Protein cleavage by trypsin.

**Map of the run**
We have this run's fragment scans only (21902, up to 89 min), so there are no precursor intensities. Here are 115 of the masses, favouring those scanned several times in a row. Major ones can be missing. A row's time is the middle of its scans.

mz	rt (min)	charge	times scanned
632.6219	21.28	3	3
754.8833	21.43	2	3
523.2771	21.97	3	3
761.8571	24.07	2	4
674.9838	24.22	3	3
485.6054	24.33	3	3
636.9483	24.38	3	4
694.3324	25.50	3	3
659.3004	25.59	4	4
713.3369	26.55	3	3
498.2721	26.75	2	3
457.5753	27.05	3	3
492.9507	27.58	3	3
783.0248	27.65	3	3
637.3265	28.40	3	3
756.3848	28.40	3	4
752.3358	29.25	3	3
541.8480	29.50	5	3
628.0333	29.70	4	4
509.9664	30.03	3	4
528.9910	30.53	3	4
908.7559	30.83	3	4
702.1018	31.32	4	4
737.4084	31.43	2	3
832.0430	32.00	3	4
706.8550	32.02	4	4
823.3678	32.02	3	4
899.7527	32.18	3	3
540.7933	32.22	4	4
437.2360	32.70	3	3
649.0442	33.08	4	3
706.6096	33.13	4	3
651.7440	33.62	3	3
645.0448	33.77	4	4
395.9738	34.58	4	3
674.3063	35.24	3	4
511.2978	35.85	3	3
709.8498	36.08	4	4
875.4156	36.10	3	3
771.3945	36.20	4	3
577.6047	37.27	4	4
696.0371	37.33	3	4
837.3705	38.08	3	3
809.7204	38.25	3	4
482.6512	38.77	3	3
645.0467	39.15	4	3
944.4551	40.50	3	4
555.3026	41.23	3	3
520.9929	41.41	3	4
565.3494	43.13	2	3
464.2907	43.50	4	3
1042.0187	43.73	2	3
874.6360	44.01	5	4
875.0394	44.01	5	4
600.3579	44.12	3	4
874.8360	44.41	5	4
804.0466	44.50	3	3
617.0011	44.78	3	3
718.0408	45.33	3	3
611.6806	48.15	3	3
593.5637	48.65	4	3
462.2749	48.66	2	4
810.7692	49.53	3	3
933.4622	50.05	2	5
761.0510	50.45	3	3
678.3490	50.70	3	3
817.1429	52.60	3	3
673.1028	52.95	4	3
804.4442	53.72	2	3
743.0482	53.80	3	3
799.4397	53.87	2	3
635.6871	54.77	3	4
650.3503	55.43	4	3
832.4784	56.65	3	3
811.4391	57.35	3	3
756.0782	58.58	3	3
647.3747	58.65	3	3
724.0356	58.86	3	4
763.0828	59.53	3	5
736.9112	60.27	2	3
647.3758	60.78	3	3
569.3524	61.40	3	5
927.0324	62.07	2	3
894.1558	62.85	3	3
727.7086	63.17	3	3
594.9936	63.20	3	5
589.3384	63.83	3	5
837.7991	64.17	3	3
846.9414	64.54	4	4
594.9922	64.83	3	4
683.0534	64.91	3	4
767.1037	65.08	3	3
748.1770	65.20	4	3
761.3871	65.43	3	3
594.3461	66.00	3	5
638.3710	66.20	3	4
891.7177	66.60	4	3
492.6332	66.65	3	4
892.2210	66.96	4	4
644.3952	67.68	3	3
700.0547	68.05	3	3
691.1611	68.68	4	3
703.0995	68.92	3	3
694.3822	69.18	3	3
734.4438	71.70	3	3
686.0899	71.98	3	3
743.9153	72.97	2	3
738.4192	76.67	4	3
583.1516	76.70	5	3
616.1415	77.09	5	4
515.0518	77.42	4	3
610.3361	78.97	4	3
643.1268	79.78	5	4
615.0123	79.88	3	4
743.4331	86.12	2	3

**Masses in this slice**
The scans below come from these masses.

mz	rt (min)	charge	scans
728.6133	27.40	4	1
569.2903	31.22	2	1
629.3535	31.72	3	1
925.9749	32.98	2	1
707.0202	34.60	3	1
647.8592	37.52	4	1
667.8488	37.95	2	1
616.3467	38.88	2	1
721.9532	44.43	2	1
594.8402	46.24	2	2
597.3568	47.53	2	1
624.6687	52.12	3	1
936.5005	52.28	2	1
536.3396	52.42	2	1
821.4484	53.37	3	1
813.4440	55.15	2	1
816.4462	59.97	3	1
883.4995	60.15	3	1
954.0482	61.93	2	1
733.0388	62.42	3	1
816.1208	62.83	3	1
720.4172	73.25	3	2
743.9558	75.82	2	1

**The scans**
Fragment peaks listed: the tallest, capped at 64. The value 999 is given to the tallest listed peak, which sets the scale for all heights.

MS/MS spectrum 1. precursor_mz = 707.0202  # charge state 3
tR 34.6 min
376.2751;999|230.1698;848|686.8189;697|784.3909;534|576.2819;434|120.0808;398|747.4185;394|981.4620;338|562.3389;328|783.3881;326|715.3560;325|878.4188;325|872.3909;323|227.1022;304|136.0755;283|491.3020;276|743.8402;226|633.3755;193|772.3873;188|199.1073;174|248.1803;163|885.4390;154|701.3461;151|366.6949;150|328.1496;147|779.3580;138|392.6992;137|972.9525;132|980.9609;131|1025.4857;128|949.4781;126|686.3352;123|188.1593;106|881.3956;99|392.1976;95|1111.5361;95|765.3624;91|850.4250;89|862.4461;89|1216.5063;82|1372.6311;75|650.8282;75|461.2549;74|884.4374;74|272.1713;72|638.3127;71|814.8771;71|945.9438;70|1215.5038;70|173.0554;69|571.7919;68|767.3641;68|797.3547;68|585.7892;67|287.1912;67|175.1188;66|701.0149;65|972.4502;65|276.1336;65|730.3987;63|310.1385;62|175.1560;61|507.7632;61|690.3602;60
Peak assignments: 376.28 = y1, 491.30 = y2, 562.34 = y3, 633.38 = y4, 747.42 = y5, 862.45 = y6, 949.48 = y7, 772.39 = y11++, 287.19 = b1, 461.25 = b3, 576.28 = b4, 366.69 = b5++, 585.79 = b8++, 1372.63 = b10, 686.82 = b10++, 743.84 = b11++, 779.36 = b12++, 814.88 = b13++, 872.39 = b14++, 730.40 = y5-NH3, 715.36 = b5-NH3, 878.42 = b6-NH3, 1025.49 = b7-NH3, 701.01 = parent-H2O+++, 701.35 = parent-NH3+++, 276.13 = int FQ, 120.08 = imm(F), 136.08 = imm(Y), 230.17 = whole tag
Suggested sequence: (+229.16)-GSSDRYFQSDNAADK(+229.16), probability 99%

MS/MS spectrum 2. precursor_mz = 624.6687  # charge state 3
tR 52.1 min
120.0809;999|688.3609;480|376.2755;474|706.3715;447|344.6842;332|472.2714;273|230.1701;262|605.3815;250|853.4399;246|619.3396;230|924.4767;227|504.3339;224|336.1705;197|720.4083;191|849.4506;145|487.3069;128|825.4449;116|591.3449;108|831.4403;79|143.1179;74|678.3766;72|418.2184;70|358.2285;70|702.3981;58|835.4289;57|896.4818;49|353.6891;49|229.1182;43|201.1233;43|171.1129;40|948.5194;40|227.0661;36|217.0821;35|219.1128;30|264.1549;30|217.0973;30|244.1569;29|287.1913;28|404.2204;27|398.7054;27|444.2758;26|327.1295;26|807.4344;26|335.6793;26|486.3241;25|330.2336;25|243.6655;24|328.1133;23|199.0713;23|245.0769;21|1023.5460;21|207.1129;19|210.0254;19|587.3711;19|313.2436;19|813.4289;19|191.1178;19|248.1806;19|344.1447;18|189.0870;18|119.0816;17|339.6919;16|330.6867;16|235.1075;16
Peak assignments: 376.28 = y1, 504.33 = y2, 605.38 = y3, 720.41 = y4, 849.45 = y5, 948.52 = y6, 287.19 = b1, 358.23 = b2, 472.27 = b3, 619.34 = b4, 706.37 = b5, 853.44 = b6, 924.48 = b7, 1023.55 = b8, 486.32 = y2-H2O, 487.31 = y2-NH3, 244.16 = y2-NH3++, 587.37 = y3-H2O, 702.40 = y4-H2O, 831.44 = y5-H2O, 688.36 = b5-H2O, 835.43 = b6-H2O, 330.23 = a2, 444.28 = a3, 591.34 = a4, 678.38 = a5, 825.44 = a6, 896.48 = a7, 143.12 = int AV-CO, 171.11 = int AV, 189.09 = int DT-CO, 191.12 = int FA-CO, 199.07 = int DT-H2O, 201.12 = int VE-CO, 207.11 = int FS-CO, 217.08 = int DT, 217.10 = int FS-H2O, 219.11 = int FA, 227.07 = int ED-H2O, 229.12 = int VE, 235.11 = int FS, 245.08 = int ED, 344.14 = int VED, 120.08 = imm(F), 230.17 = whole tag
Suggested sequence: (+229.16)-GANFSFAVEDTQK(+229.16), probability 99%

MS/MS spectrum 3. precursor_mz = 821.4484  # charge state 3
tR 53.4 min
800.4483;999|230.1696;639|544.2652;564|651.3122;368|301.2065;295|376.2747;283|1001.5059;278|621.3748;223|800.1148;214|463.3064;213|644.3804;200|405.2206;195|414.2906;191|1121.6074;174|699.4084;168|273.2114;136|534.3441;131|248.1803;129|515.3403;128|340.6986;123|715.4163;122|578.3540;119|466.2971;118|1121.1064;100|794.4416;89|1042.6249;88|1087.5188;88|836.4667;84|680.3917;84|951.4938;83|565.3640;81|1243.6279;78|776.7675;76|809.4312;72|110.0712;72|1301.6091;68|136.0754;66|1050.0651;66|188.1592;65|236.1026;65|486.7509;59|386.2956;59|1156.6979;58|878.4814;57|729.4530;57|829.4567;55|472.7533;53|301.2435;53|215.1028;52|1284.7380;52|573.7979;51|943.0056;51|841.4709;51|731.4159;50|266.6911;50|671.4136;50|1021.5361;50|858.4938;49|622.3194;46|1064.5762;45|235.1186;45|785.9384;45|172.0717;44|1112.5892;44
Peak assignments: 376.27 = y1, 266.69 = y2++, 731.42 = y10++, 301.21 = b1, 414.29 = b2, 515.34 = b3, 644.38 = b4, 715.42 = b5, 829.46 = b6, 1001.51 = b8, 1243.63 = b10, 729.45 = y4-CH4SO, 858.49 = y5-CH4SO, 1284.74 = y9-CH4SO, 273.21 = a1, 386.30 = a2, 800.11 = parent-CH4SO+++, 230.17 = whole tag
Suggested sequence: (+229.16)-ALTEANGDIELAIENM(+15.99)RK(+229.16), probability 99%
Likely also present: (+229.16)-VHVDEYDVDVIDSQSASK(+229.16) (3+), giving 463.31 = y2, 466.30 = b2, 534.34 = y3, 565.36 = b3, 621.37 = y4, 680.39 = b4, 809.43 = b5, 836.47 = y6, 951.49 = y7, 1064.58 = y8, 1087.52 = b7, 1301.61 = b9

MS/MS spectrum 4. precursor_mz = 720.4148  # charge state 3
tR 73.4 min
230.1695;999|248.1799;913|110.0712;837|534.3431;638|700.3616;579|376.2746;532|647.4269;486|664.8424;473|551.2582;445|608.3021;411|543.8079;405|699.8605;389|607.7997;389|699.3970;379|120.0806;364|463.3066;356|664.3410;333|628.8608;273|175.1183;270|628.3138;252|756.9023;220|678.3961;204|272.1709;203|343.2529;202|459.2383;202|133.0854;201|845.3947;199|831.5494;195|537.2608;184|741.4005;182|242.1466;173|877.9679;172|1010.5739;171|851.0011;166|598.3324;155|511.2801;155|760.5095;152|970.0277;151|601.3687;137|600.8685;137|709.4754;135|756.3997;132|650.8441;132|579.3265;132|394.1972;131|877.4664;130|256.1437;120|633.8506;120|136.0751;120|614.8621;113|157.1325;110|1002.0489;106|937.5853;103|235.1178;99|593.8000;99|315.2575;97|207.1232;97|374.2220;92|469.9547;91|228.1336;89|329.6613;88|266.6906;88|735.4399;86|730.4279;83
Peak assignments: -
Suggested sequence: no confident match

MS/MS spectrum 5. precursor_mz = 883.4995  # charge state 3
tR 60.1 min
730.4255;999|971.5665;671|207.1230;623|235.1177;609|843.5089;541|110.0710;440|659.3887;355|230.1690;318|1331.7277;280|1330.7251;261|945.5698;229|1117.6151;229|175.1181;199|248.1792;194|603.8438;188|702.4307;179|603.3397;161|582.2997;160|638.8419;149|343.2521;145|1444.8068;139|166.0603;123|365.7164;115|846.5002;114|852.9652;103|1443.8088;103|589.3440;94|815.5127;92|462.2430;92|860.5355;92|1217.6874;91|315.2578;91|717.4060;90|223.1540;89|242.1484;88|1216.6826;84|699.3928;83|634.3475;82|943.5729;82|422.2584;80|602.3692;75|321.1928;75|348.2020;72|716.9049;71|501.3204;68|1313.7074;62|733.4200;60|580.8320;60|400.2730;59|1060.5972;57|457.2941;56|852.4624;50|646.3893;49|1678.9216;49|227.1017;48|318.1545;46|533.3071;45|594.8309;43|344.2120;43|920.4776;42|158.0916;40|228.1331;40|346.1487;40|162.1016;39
Peak assignments: 175.12 = y1, 634.35 = y6, 733.42 = y7, 846.50 = y8, 945.57 = y9, 1060.60 = y10, 1117.62 = y11, 1216.68 = y12, 1330.73 = y13, 1443.81 = y14, 343.25 = b1, 400.27 = b2, 501.32 = b3, 602.37 = b4, 659.39 = b5, 730.43 = b6, 843.51 = b7, 971.57 = b8, 603.34 = b10++, 716.90 = b12++, 852.46 = b15++, 158.09 = y1-NH3, 1313.71 = y13-NH3, 594.83 = b10-NH3++, 315.26 = a1, 702.43 = a6, 815.51 = a7, 943.57 = a8, 207.12 = int PH-CO, 228.13 = int IN, 235.12 = int PH, 242.15 = int IQ, 348.20 = int PHI, 462.24 = int PHIN, 110.07 = imm(H), 230.17 = whole tag, 603.84 = b10++ isotope, 717.41 = b12++ isotope, 852.97 = b15++ isotope, 1217.69 = y12 isotope, 1331.73 = y13 isotope, 1444.81 = y14 isotope
Suggested sequence: (+229.16)-IGTTGAIQPHINVGDVLVTTASVR, probability 99%

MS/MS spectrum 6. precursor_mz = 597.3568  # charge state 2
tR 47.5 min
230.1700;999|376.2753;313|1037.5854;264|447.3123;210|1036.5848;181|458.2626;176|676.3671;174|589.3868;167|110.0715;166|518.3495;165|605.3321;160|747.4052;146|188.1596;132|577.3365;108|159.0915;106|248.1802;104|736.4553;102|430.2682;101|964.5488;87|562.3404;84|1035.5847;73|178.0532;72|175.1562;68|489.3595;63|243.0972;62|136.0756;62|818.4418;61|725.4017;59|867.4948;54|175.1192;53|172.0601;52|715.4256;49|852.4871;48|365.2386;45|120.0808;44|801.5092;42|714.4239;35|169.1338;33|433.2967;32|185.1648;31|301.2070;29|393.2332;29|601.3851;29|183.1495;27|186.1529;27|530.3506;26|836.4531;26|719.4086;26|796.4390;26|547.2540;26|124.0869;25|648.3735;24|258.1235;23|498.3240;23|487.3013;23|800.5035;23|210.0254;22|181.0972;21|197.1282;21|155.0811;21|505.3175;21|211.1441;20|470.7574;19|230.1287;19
Peak assignments: 376.28 = y1, 447.31 = y2, 518.35 = y3, 589.39 = y4, 736.46 = y5, 867.49 = y6, 458.26 = b2, 605.33 = b3, 676.37 = b4, 747.41 = b5, 818.44 = b6, 430.27 = a2, 577.34 = a3, 648.37 = a4, 719.41 = a5, 120.08 = imm(F), 230.17 = whole tag
Suggested sequence: (+229.16)-PMFAAAK(+229.16), probability 99%

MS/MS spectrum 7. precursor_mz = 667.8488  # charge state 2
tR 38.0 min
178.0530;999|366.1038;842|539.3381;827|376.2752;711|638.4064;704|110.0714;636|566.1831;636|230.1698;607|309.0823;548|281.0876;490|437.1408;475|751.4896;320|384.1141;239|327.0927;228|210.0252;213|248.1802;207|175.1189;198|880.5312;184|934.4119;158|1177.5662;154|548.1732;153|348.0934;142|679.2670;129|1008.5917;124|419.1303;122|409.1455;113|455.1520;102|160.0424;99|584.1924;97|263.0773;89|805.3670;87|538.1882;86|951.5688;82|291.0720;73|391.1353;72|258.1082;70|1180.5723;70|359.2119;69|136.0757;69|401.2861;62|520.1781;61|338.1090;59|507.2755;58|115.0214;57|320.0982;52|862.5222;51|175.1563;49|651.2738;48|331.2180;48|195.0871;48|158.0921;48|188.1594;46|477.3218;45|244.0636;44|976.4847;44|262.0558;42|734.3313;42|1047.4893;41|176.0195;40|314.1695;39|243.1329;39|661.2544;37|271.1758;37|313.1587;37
Peak assignments: 175.12 = y1, 401.29 = y3, 976.48 = y8, 359.21 = b1, 734.33 = b4, 805.37 = b5, 934.41 = b6, 1047.49 = b7, 158.09 = y1-NH3, 271.18 = y2-NH3, 331.22 = a1, 230.17 = whole tag
Suggested sequence: (+229.16)-EQC(+57.02)SAELLR, probability 90%

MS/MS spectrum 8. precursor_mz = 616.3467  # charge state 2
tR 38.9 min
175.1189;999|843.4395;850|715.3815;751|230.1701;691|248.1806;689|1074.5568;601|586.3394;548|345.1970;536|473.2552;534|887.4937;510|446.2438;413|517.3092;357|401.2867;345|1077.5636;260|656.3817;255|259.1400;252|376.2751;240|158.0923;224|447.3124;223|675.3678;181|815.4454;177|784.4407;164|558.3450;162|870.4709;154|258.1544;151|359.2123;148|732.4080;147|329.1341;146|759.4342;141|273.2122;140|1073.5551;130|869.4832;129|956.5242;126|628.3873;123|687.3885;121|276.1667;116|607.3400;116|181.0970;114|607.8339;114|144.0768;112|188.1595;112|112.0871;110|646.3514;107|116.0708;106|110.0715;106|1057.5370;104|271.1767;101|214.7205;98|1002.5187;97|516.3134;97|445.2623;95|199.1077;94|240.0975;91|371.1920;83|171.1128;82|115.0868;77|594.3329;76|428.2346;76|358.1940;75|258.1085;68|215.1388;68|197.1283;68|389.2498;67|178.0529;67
Peak assignments: 175.12 = y1, 276.17 = y2, 389.25 = y3, 517.31 = y4, 646.35 = y5, 759.43 = y6, 887.49 = y7, 345.20 = b1, 473.26 = b2, 586.34 = b3, 715.38 = b4, 843.44 = b5, 956.52 = b6, 158.09 = y1-NH3, 258.15 = y2-H2O, 259.14 = y2-NH3, 869.48 = y7-H2O, 870.47 = y7-NH3, 445.26 = a2, 558.35 = a3, 687.39 = a4, 815.45 = a5, 607.34 = parent-H2O++, 607.83 = parent-NH3++, 197.13 = int IT-H2O, 215.14 = int IT, 240.10 = int EQ-H2O, 258.11 = int EQ, 371.19 = int QLE, 112.09 = imm(R-NH3), 230.17 = whole tag
Suggested sequence: (+229.16)-DQLEQITR, probability 99%

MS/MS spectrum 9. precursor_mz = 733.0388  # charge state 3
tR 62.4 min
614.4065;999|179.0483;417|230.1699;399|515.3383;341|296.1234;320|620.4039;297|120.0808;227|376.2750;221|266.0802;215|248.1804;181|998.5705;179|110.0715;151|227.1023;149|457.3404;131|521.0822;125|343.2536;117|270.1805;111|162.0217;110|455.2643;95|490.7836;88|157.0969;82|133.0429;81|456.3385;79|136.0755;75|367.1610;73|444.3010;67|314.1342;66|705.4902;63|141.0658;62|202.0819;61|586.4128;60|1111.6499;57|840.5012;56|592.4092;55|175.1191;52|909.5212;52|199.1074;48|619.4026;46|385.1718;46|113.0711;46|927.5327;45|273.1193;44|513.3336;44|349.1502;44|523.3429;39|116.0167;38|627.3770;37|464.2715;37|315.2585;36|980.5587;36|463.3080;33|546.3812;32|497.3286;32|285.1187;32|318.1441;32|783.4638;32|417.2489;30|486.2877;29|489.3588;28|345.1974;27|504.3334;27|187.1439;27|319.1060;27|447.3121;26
Peak assignments: 179.05 = y1, 266.08 = y2, 343.25 = b1, 444.30 = b2, 515.34 = b3, 614.41 = b4, 840.50 = b6, 927.53 = b7, 998.57 = b8, 1111.65 = b9, 319.11 = y3-H2O, 497.33 = b3-H2O, 909.52 = b7-H2O, 980.56 = b8-H2O, 315.26 = a1, 586.41 = a4, 199.11 = int PE-CO, 202.08 = int NS, 227.10 = int PE, 273.12 = int SNA, 296.12 = int PES-H2O, 314.13 = int PES, 349.15 = int FSN, 385.17 = int PESA, 120.08 = imm(F), 133.04 = imm(C(cam)), 230.17 = whole tag
Suggested sequence: (+229.16)-LTAVPESAIVNSTFSNASC(+57.02), probability 99%

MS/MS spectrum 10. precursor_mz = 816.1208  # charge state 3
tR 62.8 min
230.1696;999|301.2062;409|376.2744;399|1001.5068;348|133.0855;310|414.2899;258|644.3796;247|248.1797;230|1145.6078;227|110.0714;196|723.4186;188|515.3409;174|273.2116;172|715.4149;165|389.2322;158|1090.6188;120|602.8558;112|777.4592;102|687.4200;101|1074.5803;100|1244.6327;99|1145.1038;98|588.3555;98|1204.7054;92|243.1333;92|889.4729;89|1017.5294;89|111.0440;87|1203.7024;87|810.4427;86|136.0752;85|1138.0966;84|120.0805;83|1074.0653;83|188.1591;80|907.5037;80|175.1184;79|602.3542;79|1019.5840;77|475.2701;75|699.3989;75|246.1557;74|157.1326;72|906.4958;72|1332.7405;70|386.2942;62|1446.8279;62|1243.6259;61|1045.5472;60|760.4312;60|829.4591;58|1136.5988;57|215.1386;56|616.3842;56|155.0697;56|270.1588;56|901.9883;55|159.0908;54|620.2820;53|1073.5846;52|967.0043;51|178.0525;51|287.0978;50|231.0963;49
Against scan 3, the neutral mass is about 15.98 Da lighter. The peaks in common include scan 3's b2, b3, b4, b5, b6, b8, b10 and y1. Shifted by that mass, divided by the ion's charge: scan 3's y10++ to 723.42.
Peak assignments: 376.27 = y1, 777.46 = y4, 389.23 = y4++, 906.50 = y5, 1019.58 = y6, 1090.62 = y7, 1203.70 = y8, 602.35 = y8++, 1332.74 = y9, 723.42 = y10++, 901.99 = y14++, 301.21 = b1, 414.29 = b2, 515.34 = b3, 644.38 = b4, 715.41 = b5, 829.46 = b6, 1001.51 = b8, 1243.63 = b10, 760.43 = y4-NH3, 889.47 = y5-NH3, 273.21 = a1, 386.29 = a2, 616.38 = a4, 687.42 = a5, 810.44 = parent-NH3+++, 215.14 = int LT, 231.10 = int TE, 243.13 = int IE, 287.10 = int NGD, 230.17 = whole tag, 602.86 = y8++ isotope, 907.50 = y5 isotope, 1204.71 = y8 isotope
Suggested sequence: (+229.16)-ALTEANGDIELAIENMRK(+229.16), probability 99%

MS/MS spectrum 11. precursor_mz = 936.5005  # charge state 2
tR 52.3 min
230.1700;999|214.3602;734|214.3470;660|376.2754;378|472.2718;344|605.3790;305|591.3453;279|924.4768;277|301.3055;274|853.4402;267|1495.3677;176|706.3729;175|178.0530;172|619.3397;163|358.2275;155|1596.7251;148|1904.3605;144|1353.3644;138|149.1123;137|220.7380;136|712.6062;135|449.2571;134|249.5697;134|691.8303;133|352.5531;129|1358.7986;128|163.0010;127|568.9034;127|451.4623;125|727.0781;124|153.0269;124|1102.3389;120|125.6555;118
The same neutral mass as scan 2, in a different charge state and at about the same time. Shared peaks include that scan's b2, b3, b4, b5, b6, b7, y1 and y3.
Peak assignments: 376.28 = y1, 605.38 = y3, 358.23 = b2, 472.27 = b3, 619.34 = b4, 706.37 = b5, 853.44 = b6, 924.48 = b7, 591.35 = a4, 230.17 = whole tag
Suggested sequence: (+229.16)-GANFSFAVEDTQK(+229.16), probability 99%

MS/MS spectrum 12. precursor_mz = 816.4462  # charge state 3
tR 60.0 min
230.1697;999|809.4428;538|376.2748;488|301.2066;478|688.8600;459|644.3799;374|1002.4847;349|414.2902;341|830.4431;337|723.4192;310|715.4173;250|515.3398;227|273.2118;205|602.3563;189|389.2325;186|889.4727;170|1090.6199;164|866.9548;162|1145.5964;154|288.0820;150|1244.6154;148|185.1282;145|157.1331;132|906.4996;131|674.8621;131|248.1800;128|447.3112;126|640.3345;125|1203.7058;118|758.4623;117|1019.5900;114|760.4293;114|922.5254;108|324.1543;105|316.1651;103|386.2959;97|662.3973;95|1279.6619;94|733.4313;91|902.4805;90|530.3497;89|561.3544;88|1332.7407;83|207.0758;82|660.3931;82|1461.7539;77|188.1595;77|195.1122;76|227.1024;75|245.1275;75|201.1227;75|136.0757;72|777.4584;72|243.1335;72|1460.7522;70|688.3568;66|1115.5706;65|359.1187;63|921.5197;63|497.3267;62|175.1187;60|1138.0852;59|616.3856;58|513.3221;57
Relative to scan 10, this peptide measures about 0.98 Da heavier. Shared peaks include scan 10's y4++, y5, y6, y7, y8, y8++, y9 and y10++. Moved by the same mass, divided by the ion's charge: that scan's b6 to 830.44, b8 to 1002.48, b10 to 1244.62, y14++ to 902.48.
Peak assignments: 376.27 = y1, 777.46 = y4, 389.23 = y4++, 906.50 = y5, 1019.59 = y6, 1090.62 = y7, 1203.71 = y8, 602.36 = y8++, 1332.74 = y9, 723.42 = y10++, 809.44 = y12++, 866.95 = y13++, 902.48 = y14++, 301.21 = b1, 414.29 = b2, 515.34 = b3, 644.38 = b4, 715.42 = b5, 830.44 = b6, 1002.48 = b8, 1115.57 = b9, 1244.62 = b10, 760.43 = y4-NH3, 889.47 = y5-NH3, 497.33 = b3-H2O, 273.21 = a1, 386.30 = a2, 616.39 = a4, 157.13 = int LA-CO, 185.13 = int LA, 243.13 = int IE, 288.08 = int N(+0.98)GD, 359.12 = int AN(+0.98)GD, 230.17 = whole tag
Suggested sequence: (+229.16)-ALTEAN(+0.98)GDIELAIENMRK(+229.16), probability 99%

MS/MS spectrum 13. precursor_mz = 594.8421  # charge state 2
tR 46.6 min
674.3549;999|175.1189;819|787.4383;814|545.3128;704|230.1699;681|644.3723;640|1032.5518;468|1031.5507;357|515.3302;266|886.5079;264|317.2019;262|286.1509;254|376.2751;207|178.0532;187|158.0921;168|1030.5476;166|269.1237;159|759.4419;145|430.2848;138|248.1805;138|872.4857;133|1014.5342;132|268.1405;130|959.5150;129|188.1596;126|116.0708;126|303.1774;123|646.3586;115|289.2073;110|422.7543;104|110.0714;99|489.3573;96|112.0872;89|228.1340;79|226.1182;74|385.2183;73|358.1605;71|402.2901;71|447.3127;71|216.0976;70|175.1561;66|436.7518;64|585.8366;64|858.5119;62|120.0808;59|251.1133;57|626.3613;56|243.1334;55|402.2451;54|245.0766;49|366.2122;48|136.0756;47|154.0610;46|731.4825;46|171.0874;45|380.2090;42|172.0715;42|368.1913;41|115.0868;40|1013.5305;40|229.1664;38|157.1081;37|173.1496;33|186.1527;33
Peak assignments: 175.12 = y1, 303.18 = y2, 402.25 = y3, 515.33 = y4, 644.37 = y5, 872.49 = y7, 317.20 = b1, 430.28 = b2, 545.31 = b3, 674.35 = b4, 787.44 = b5, 886.51 = b6, 157.11 = y1-H2O, 158.09 = y1-NH3, 286.15 = y2-NH3, 385.22 = y3-NH3, 626.36 = y5-H2O, 289.21 = a1, 402.29 = a2, 646.36 = a4, 759.44 = a5, 858.51 = a6, 585.84 = parent-H2O++, 228.13 = int VQ, 243.13 = int EL, 245.08 = int DE, 358.16 = int LDE, 112.09 = imm(R-NH3), 230.17 = whole tag
Suggested sequence: (+229.16)-SLDELVQR, probability 99%

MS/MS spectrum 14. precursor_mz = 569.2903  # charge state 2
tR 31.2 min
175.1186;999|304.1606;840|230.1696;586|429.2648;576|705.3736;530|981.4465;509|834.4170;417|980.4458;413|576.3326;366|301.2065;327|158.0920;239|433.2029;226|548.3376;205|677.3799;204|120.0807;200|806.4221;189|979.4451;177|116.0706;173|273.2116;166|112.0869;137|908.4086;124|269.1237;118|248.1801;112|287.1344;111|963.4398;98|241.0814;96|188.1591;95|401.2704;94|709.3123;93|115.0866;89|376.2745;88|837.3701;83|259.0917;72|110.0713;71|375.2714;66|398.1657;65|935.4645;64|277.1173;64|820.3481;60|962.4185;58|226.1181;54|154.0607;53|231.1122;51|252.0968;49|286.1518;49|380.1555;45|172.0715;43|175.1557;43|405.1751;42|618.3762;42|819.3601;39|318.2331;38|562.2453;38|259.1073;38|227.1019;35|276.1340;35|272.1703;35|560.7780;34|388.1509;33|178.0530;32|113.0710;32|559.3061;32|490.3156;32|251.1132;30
Peak assignments: 175.12 = y1, 304.16 = y2, 433.20 = y3, 562.25 = y4, 709.31 = y5, 837.37 = y6, 301.21 = b1, 429.26 = b2, 576.33 = b3, 705.37 = b4, 834.42 = b5, 158.09 = y1-NH3, 286.15 = y2-H2O, 287.13 = y2-NH3, 819.36 = y6-H2O, 820.35 = y6-NH3, 559.31 = b3-NH3, 273.21 = a1, 401.27 = a2, 548.34 = a3, 677.38 = a4, 806.42 = a5, 560.78 = parent-NH3++, 241.08 = int EE-H2O, 259.09 = int EE, 259.11 = int FE-H2O, 276.13 = int QF, 277.12 = int FE, 405.18 = int QFE, 112.09 = imm(R-NH3), 120.08 = imm(F), 230.17 = whole tag
Suggested sequence: (+229.16)-AQFEEER, probability 99%

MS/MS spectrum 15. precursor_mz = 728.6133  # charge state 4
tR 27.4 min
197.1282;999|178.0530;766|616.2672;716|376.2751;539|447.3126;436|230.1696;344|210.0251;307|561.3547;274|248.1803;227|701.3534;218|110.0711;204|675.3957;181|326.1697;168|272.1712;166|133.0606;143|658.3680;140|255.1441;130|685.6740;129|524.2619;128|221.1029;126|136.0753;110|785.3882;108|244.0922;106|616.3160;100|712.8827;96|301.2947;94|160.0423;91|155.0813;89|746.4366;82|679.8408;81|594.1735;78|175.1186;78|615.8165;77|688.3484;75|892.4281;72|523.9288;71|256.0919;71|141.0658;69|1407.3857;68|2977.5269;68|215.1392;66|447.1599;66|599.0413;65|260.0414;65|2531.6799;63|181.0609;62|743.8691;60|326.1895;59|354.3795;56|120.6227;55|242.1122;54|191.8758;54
Peak assignments: -
Suggested sequence: unassigned

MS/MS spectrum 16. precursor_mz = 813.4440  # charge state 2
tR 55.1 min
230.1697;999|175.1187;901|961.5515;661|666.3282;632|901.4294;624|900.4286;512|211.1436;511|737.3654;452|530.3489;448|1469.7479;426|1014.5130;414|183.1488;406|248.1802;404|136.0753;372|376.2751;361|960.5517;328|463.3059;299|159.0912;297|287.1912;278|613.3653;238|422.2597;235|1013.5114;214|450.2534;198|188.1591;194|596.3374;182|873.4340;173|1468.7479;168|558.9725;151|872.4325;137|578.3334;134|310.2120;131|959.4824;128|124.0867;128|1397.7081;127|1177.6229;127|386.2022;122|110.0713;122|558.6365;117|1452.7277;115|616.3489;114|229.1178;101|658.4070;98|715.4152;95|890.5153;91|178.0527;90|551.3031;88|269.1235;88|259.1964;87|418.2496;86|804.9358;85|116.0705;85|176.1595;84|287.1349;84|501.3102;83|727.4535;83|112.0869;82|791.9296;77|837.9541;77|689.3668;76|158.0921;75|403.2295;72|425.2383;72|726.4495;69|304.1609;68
Peak assignments: 175.12 = y1, 304.16 = y2, 403.23 = y3, 613.37 = y5, 726.45 = y6, 960.55 = y8, 287.19 = b1, 450.25 = b2, 551.30 = b3, 666.33 = b4, 737.37 = b5, 900.43 = b6, 1013.51 = b7, 158.09 = y1-NH3, 287.13 = y2-NH3, 386.20 = y3-NH3, 596.34 = y5-NH3, 259.20 = a1, 422.26 = a2, 872.43 = a6, 310.21 = int PIV, 112.09 = imm(R-NH3), 136.08 = imm(Y), 230.17 = whole tag
Suggested sequence: (+229.16)-GYTDAYLPIVER, probability 99%

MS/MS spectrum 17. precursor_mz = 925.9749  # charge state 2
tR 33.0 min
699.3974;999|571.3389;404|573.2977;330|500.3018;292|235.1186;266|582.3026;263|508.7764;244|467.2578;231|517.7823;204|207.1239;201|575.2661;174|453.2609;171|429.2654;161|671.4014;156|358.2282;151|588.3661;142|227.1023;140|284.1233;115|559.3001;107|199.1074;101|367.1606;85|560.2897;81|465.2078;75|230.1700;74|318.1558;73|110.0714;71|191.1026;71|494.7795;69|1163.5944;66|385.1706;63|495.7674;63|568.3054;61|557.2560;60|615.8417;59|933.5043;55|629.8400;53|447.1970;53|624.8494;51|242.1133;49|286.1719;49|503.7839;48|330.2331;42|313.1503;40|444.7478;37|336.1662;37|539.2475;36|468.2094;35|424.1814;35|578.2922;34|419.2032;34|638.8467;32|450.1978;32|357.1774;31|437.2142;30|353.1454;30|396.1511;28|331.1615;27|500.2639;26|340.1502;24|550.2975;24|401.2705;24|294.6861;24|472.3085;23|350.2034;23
Peak assignments: -
Suggested sequence: no reliable match

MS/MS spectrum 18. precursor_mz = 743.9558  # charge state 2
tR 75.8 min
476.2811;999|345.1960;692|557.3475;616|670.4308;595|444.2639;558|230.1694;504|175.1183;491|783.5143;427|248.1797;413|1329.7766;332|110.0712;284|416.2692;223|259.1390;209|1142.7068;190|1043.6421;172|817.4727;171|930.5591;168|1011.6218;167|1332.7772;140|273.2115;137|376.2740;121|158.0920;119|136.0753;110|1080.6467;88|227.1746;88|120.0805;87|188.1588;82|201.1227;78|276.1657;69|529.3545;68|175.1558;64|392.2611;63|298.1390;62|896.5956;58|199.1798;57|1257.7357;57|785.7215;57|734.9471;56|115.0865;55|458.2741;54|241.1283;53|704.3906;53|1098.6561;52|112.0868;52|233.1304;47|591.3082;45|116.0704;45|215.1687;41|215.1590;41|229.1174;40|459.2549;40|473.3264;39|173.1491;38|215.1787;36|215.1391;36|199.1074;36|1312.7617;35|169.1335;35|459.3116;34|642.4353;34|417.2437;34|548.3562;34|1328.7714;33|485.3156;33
Peak assignments: 175.12 = y1, 276.17 = y2, 476.28 = y4, 591.31 = y5, 704.39 = y6, 817.47 = y7, 930.56 = y8, 1043.64 = y9, 1142.71 = y10, 345.20 = b1, 444.26 = b2, 557.35 = b3, 670.43 = b4, 783.51 = b5, 896.60 = b6, 1011.62 = b7, 1098.66 = b8, 158.09 = y1-NH3, 259.14 = y2-NH3, 458.27 = y4-H2O, 459.25 = y4-NH3, 1080.65 = b8-H2O, 416.27 = a2, 529.35 = a3, 642.44 = a4, 734.95 = parent-H2O++, 199.18 = int II-CO, 201.12 = int SI, 215.14 = int IT, 227.17 = int II, 229.12 = int LD, 112.09 = imm(R-NH3), 230.17 = whole tag
Suggested sequence: (+229.16)-DVIILLDSITR, probability 99%

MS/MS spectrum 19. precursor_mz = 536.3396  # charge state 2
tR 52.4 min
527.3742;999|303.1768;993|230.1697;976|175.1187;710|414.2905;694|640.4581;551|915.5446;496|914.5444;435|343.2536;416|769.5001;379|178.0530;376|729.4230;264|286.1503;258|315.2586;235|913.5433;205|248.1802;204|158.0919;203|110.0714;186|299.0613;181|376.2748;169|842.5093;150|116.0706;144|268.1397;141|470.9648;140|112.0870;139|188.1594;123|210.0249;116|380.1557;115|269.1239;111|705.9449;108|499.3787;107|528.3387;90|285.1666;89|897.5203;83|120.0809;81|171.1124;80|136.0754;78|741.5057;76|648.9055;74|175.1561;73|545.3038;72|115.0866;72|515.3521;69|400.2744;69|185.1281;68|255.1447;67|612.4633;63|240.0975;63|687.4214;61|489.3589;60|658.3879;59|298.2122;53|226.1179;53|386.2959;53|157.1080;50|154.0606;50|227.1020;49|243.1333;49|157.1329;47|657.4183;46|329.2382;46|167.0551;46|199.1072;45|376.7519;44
Peak assignments: 175.12 = y1, 303.18 = y2, 545.30 = y4, 658.39 = y5, 729.42 = y6, 343.25 = b1, 414.29 = b2, 527.37 = b3, 640.46 = b4, 769.50 = b5, 157.11 = y1-H2O, 158.09 = y1-NH3, 285.17 = y2-H2O, 286.15 = y2-NH3, 315.26 = a1, 386.30 = a2, 499.38 = a3, 612.46 = a4, 741.51 = a5, 157.13 = int AL-CO, 185.13 = int AL, 243.13 = int LE, 298.21 = int ALL, 112.09 = imm(R-NH3), 230.17 = whole tag
Suggested sequence: (+229.16)-LALLEQR, probability 50%; alternatively (+229.16)-IALLEQR, probability 50%
I/L variants: identical fragment masses.

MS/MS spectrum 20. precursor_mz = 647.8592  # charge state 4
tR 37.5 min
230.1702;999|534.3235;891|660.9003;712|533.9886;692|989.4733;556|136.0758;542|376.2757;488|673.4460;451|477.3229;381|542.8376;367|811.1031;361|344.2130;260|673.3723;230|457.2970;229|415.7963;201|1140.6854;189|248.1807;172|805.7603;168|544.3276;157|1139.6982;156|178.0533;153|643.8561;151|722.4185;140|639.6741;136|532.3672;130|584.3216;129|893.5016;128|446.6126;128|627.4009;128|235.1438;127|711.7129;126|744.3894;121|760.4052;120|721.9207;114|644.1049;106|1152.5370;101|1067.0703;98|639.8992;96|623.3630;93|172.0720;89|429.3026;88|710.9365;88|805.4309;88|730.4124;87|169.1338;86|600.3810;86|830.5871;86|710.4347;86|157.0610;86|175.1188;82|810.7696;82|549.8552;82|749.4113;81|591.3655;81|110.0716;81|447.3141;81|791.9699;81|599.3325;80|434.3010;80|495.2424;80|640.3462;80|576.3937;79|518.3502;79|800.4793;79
Peak assignments: 376.28 = y1, 477.32 = y2, 576.39 = y3, 673.45 = y4, 542.84 = y8++, 446.61 = y10+++, 800.48 = y12++, 533.99 = y12+++, 344.21 = b1, 457.30 = b2, 544.33 = b3, 673.37 = b4, 760.41 = b5, 989.47 = b7, 1152.54 = b8, 534.32 = y8-NH3++, 660.90 = y10-NH3++, 710.43 = y11-NH3++, 791.97 = y12-NH3++, 429.30 = a2, 136.08 = imm(Y), 230.17 = whole tag, 710.94 = y11-NH3++ isotope
Suggested sequence: (+229.16)-NLSESNDYVPRPASRPVTK(+229.16), probability 99%

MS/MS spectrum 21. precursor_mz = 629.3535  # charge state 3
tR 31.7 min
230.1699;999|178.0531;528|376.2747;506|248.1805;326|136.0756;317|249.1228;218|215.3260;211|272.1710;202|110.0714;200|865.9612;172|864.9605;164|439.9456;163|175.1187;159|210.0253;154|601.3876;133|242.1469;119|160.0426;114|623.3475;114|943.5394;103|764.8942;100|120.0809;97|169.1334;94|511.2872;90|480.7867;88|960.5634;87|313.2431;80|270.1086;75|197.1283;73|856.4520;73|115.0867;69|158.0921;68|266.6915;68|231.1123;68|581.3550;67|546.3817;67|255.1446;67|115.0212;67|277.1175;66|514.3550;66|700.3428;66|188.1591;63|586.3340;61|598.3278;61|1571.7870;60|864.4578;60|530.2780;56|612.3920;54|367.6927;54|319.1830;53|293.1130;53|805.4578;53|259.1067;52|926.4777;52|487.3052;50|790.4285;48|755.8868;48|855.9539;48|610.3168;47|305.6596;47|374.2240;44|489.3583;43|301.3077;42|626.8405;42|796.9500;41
Peak assignments: 376.27 = y1, 266.69 = y2++, 960.56 = y6, 480.79 = y6++, 586.33 = y10+++, 277.12 = b2, 926.48 = b5, 755.89 = b10++, 943.54 = y6-NH3, 796.95 = y9-NH3++, 259.11 = b2-H2O, 249.12 = a2, 623.35 = parent-H2O+++, 120.08 = imm(F), 136.08 = imm(Y), 230.17 = whole tag
Suggested sequence: EFYEK(+229.16)PTTERK(+229.16), probability 45%

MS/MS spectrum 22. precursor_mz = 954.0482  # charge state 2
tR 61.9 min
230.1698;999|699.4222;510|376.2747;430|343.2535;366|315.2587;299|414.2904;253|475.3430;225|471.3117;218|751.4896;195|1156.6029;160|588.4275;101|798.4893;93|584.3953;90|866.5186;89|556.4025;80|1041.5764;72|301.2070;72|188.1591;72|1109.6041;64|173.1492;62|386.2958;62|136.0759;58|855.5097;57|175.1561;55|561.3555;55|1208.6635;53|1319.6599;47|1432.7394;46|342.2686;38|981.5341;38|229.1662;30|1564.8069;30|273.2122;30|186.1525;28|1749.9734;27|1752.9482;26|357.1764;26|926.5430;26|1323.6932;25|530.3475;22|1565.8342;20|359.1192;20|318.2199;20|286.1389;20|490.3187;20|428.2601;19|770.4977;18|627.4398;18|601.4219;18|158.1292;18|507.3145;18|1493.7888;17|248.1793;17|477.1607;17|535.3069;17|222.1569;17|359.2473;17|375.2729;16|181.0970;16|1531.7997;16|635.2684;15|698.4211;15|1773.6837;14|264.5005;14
Peak assignments: 376.27 = y1, 475.34 = y2, 588.43 = y3, 751.49 = y4, 866.52 = y5, 981.53 = y6, 1109.60 = y8, 1208.66 = y9, 1323.69 = y10, 1493.79 = y12, 343.25 = b1, 414.29 = b2, 471.31 = b3, 584.40 = b4, 699.42 = b5, 798.49 = b6, 855.51 = b7, 926.54 = b8, 1041.58 = b9, 1156.60 = b10, 1319.66 = b11, 1432.74 = b12, 359.25 = y1-NH3, 315.26 = a1, 386.30 = a2, 556.40 = a4, 770.50 = a6, 286.14 = int GLD, 357.18 = int AGLD, 359.12 = int GADD, 136.08 = imm(Y), 230.17 = whole tag
Suggested sequence: (+229.16)-IAGLDVGADDYLVK(+229.16), probability 99%

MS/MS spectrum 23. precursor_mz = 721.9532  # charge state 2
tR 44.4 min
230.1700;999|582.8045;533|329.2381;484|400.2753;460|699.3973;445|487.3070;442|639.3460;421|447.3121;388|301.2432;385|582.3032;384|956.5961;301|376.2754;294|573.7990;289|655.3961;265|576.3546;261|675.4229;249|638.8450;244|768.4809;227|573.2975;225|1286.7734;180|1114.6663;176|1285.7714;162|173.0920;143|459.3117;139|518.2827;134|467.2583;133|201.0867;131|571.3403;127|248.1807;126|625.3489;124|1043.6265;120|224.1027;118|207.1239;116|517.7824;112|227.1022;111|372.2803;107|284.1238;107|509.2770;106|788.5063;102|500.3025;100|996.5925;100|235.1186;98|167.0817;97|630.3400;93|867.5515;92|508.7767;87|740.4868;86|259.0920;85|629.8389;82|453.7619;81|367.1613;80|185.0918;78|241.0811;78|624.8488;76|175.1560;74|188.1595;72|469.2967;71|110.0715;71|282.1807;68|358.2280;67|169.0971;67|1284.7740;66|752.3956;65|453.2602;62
Peak assignments: 376.28 = y1, 447.31 = y2, 576.35 = y3, 675.42 = y4, 788.51 = y5, 956.60 = y7, 1043.63 = y8, 1114.67 = y9, 329.24 = b1, 400.28 = b2, 487.31 = b3, 655.40 = b5, 768.48 = b6, 867.55 = b7, 996.59 = b8, 469.30 = b3-H2O, 301.24 = a1, 372.28 = a2, 459.31 = a3, 740.49 = a6, 282.18 = int PAI, 230.17 = whole tag
Suggested sequence: (+229.16)-VASPAIVEAK(+229.16), probability 99%

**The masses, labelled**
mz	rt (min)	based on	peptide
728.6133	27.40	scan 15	unknown
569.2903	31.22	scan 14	(+229.16)-AQFEEER
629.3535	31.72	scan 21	EFYEK(+229.16)PTTERK(+229.16) (only a guess)
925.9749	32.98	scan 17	unknown
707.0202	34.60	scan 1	(+229.16)-GSSDRYFQSDNAADK(+229.16)
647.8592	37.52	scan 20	(+229.16)-NLSESNDYVPRPASRPVTK(+229.16)
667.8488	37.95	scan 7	(+229.16)-EQC(+57.02)SAELLR
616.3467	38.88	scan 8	(+229.16)-DQLEQITR
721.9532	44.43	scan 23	(+229.16)-VASPAIVEAK(+229.16)
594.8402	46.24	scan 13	(+229.16)-SLDELVQR
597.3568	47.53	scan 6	(+229.16)-PMFAAAK(+229.16)
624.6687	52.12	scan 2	(+229.16)-GANFSFAVEDTQK(+229.16)
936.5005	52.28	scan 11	(+229.16)-GANFSFAVEDTQK(+229.16)
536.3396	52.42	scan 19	(+229.16)-LALLEQR (I or L uncertain)
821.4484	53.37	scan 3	(+229.16)-ALTEANGDIELAIENM(+15.99)RK(+229.16)
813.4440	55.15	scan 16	(+229.16)-GYTDAYLPIVER
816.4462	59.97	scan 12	(+229.16)-ALTEAN(+0.98)GDIELAIENMRK(+229.16)
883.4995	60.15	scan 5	(+229.16)-IGTTGAIQPHINVGDVLVTTASVR
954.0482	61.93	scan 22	(+229.16)-IAGLDVGADDYLVK(+229.16)
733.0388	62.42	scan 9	(+229.16)-LTAVPESAIVNSTFSNASC(+57.02)
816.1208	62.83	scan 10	(+229.16)-ALTEANGDIELAIENMRK(+229.16)
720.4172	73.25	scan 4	unknown
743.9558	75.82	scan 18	(+229.16)-DVIILLDSITR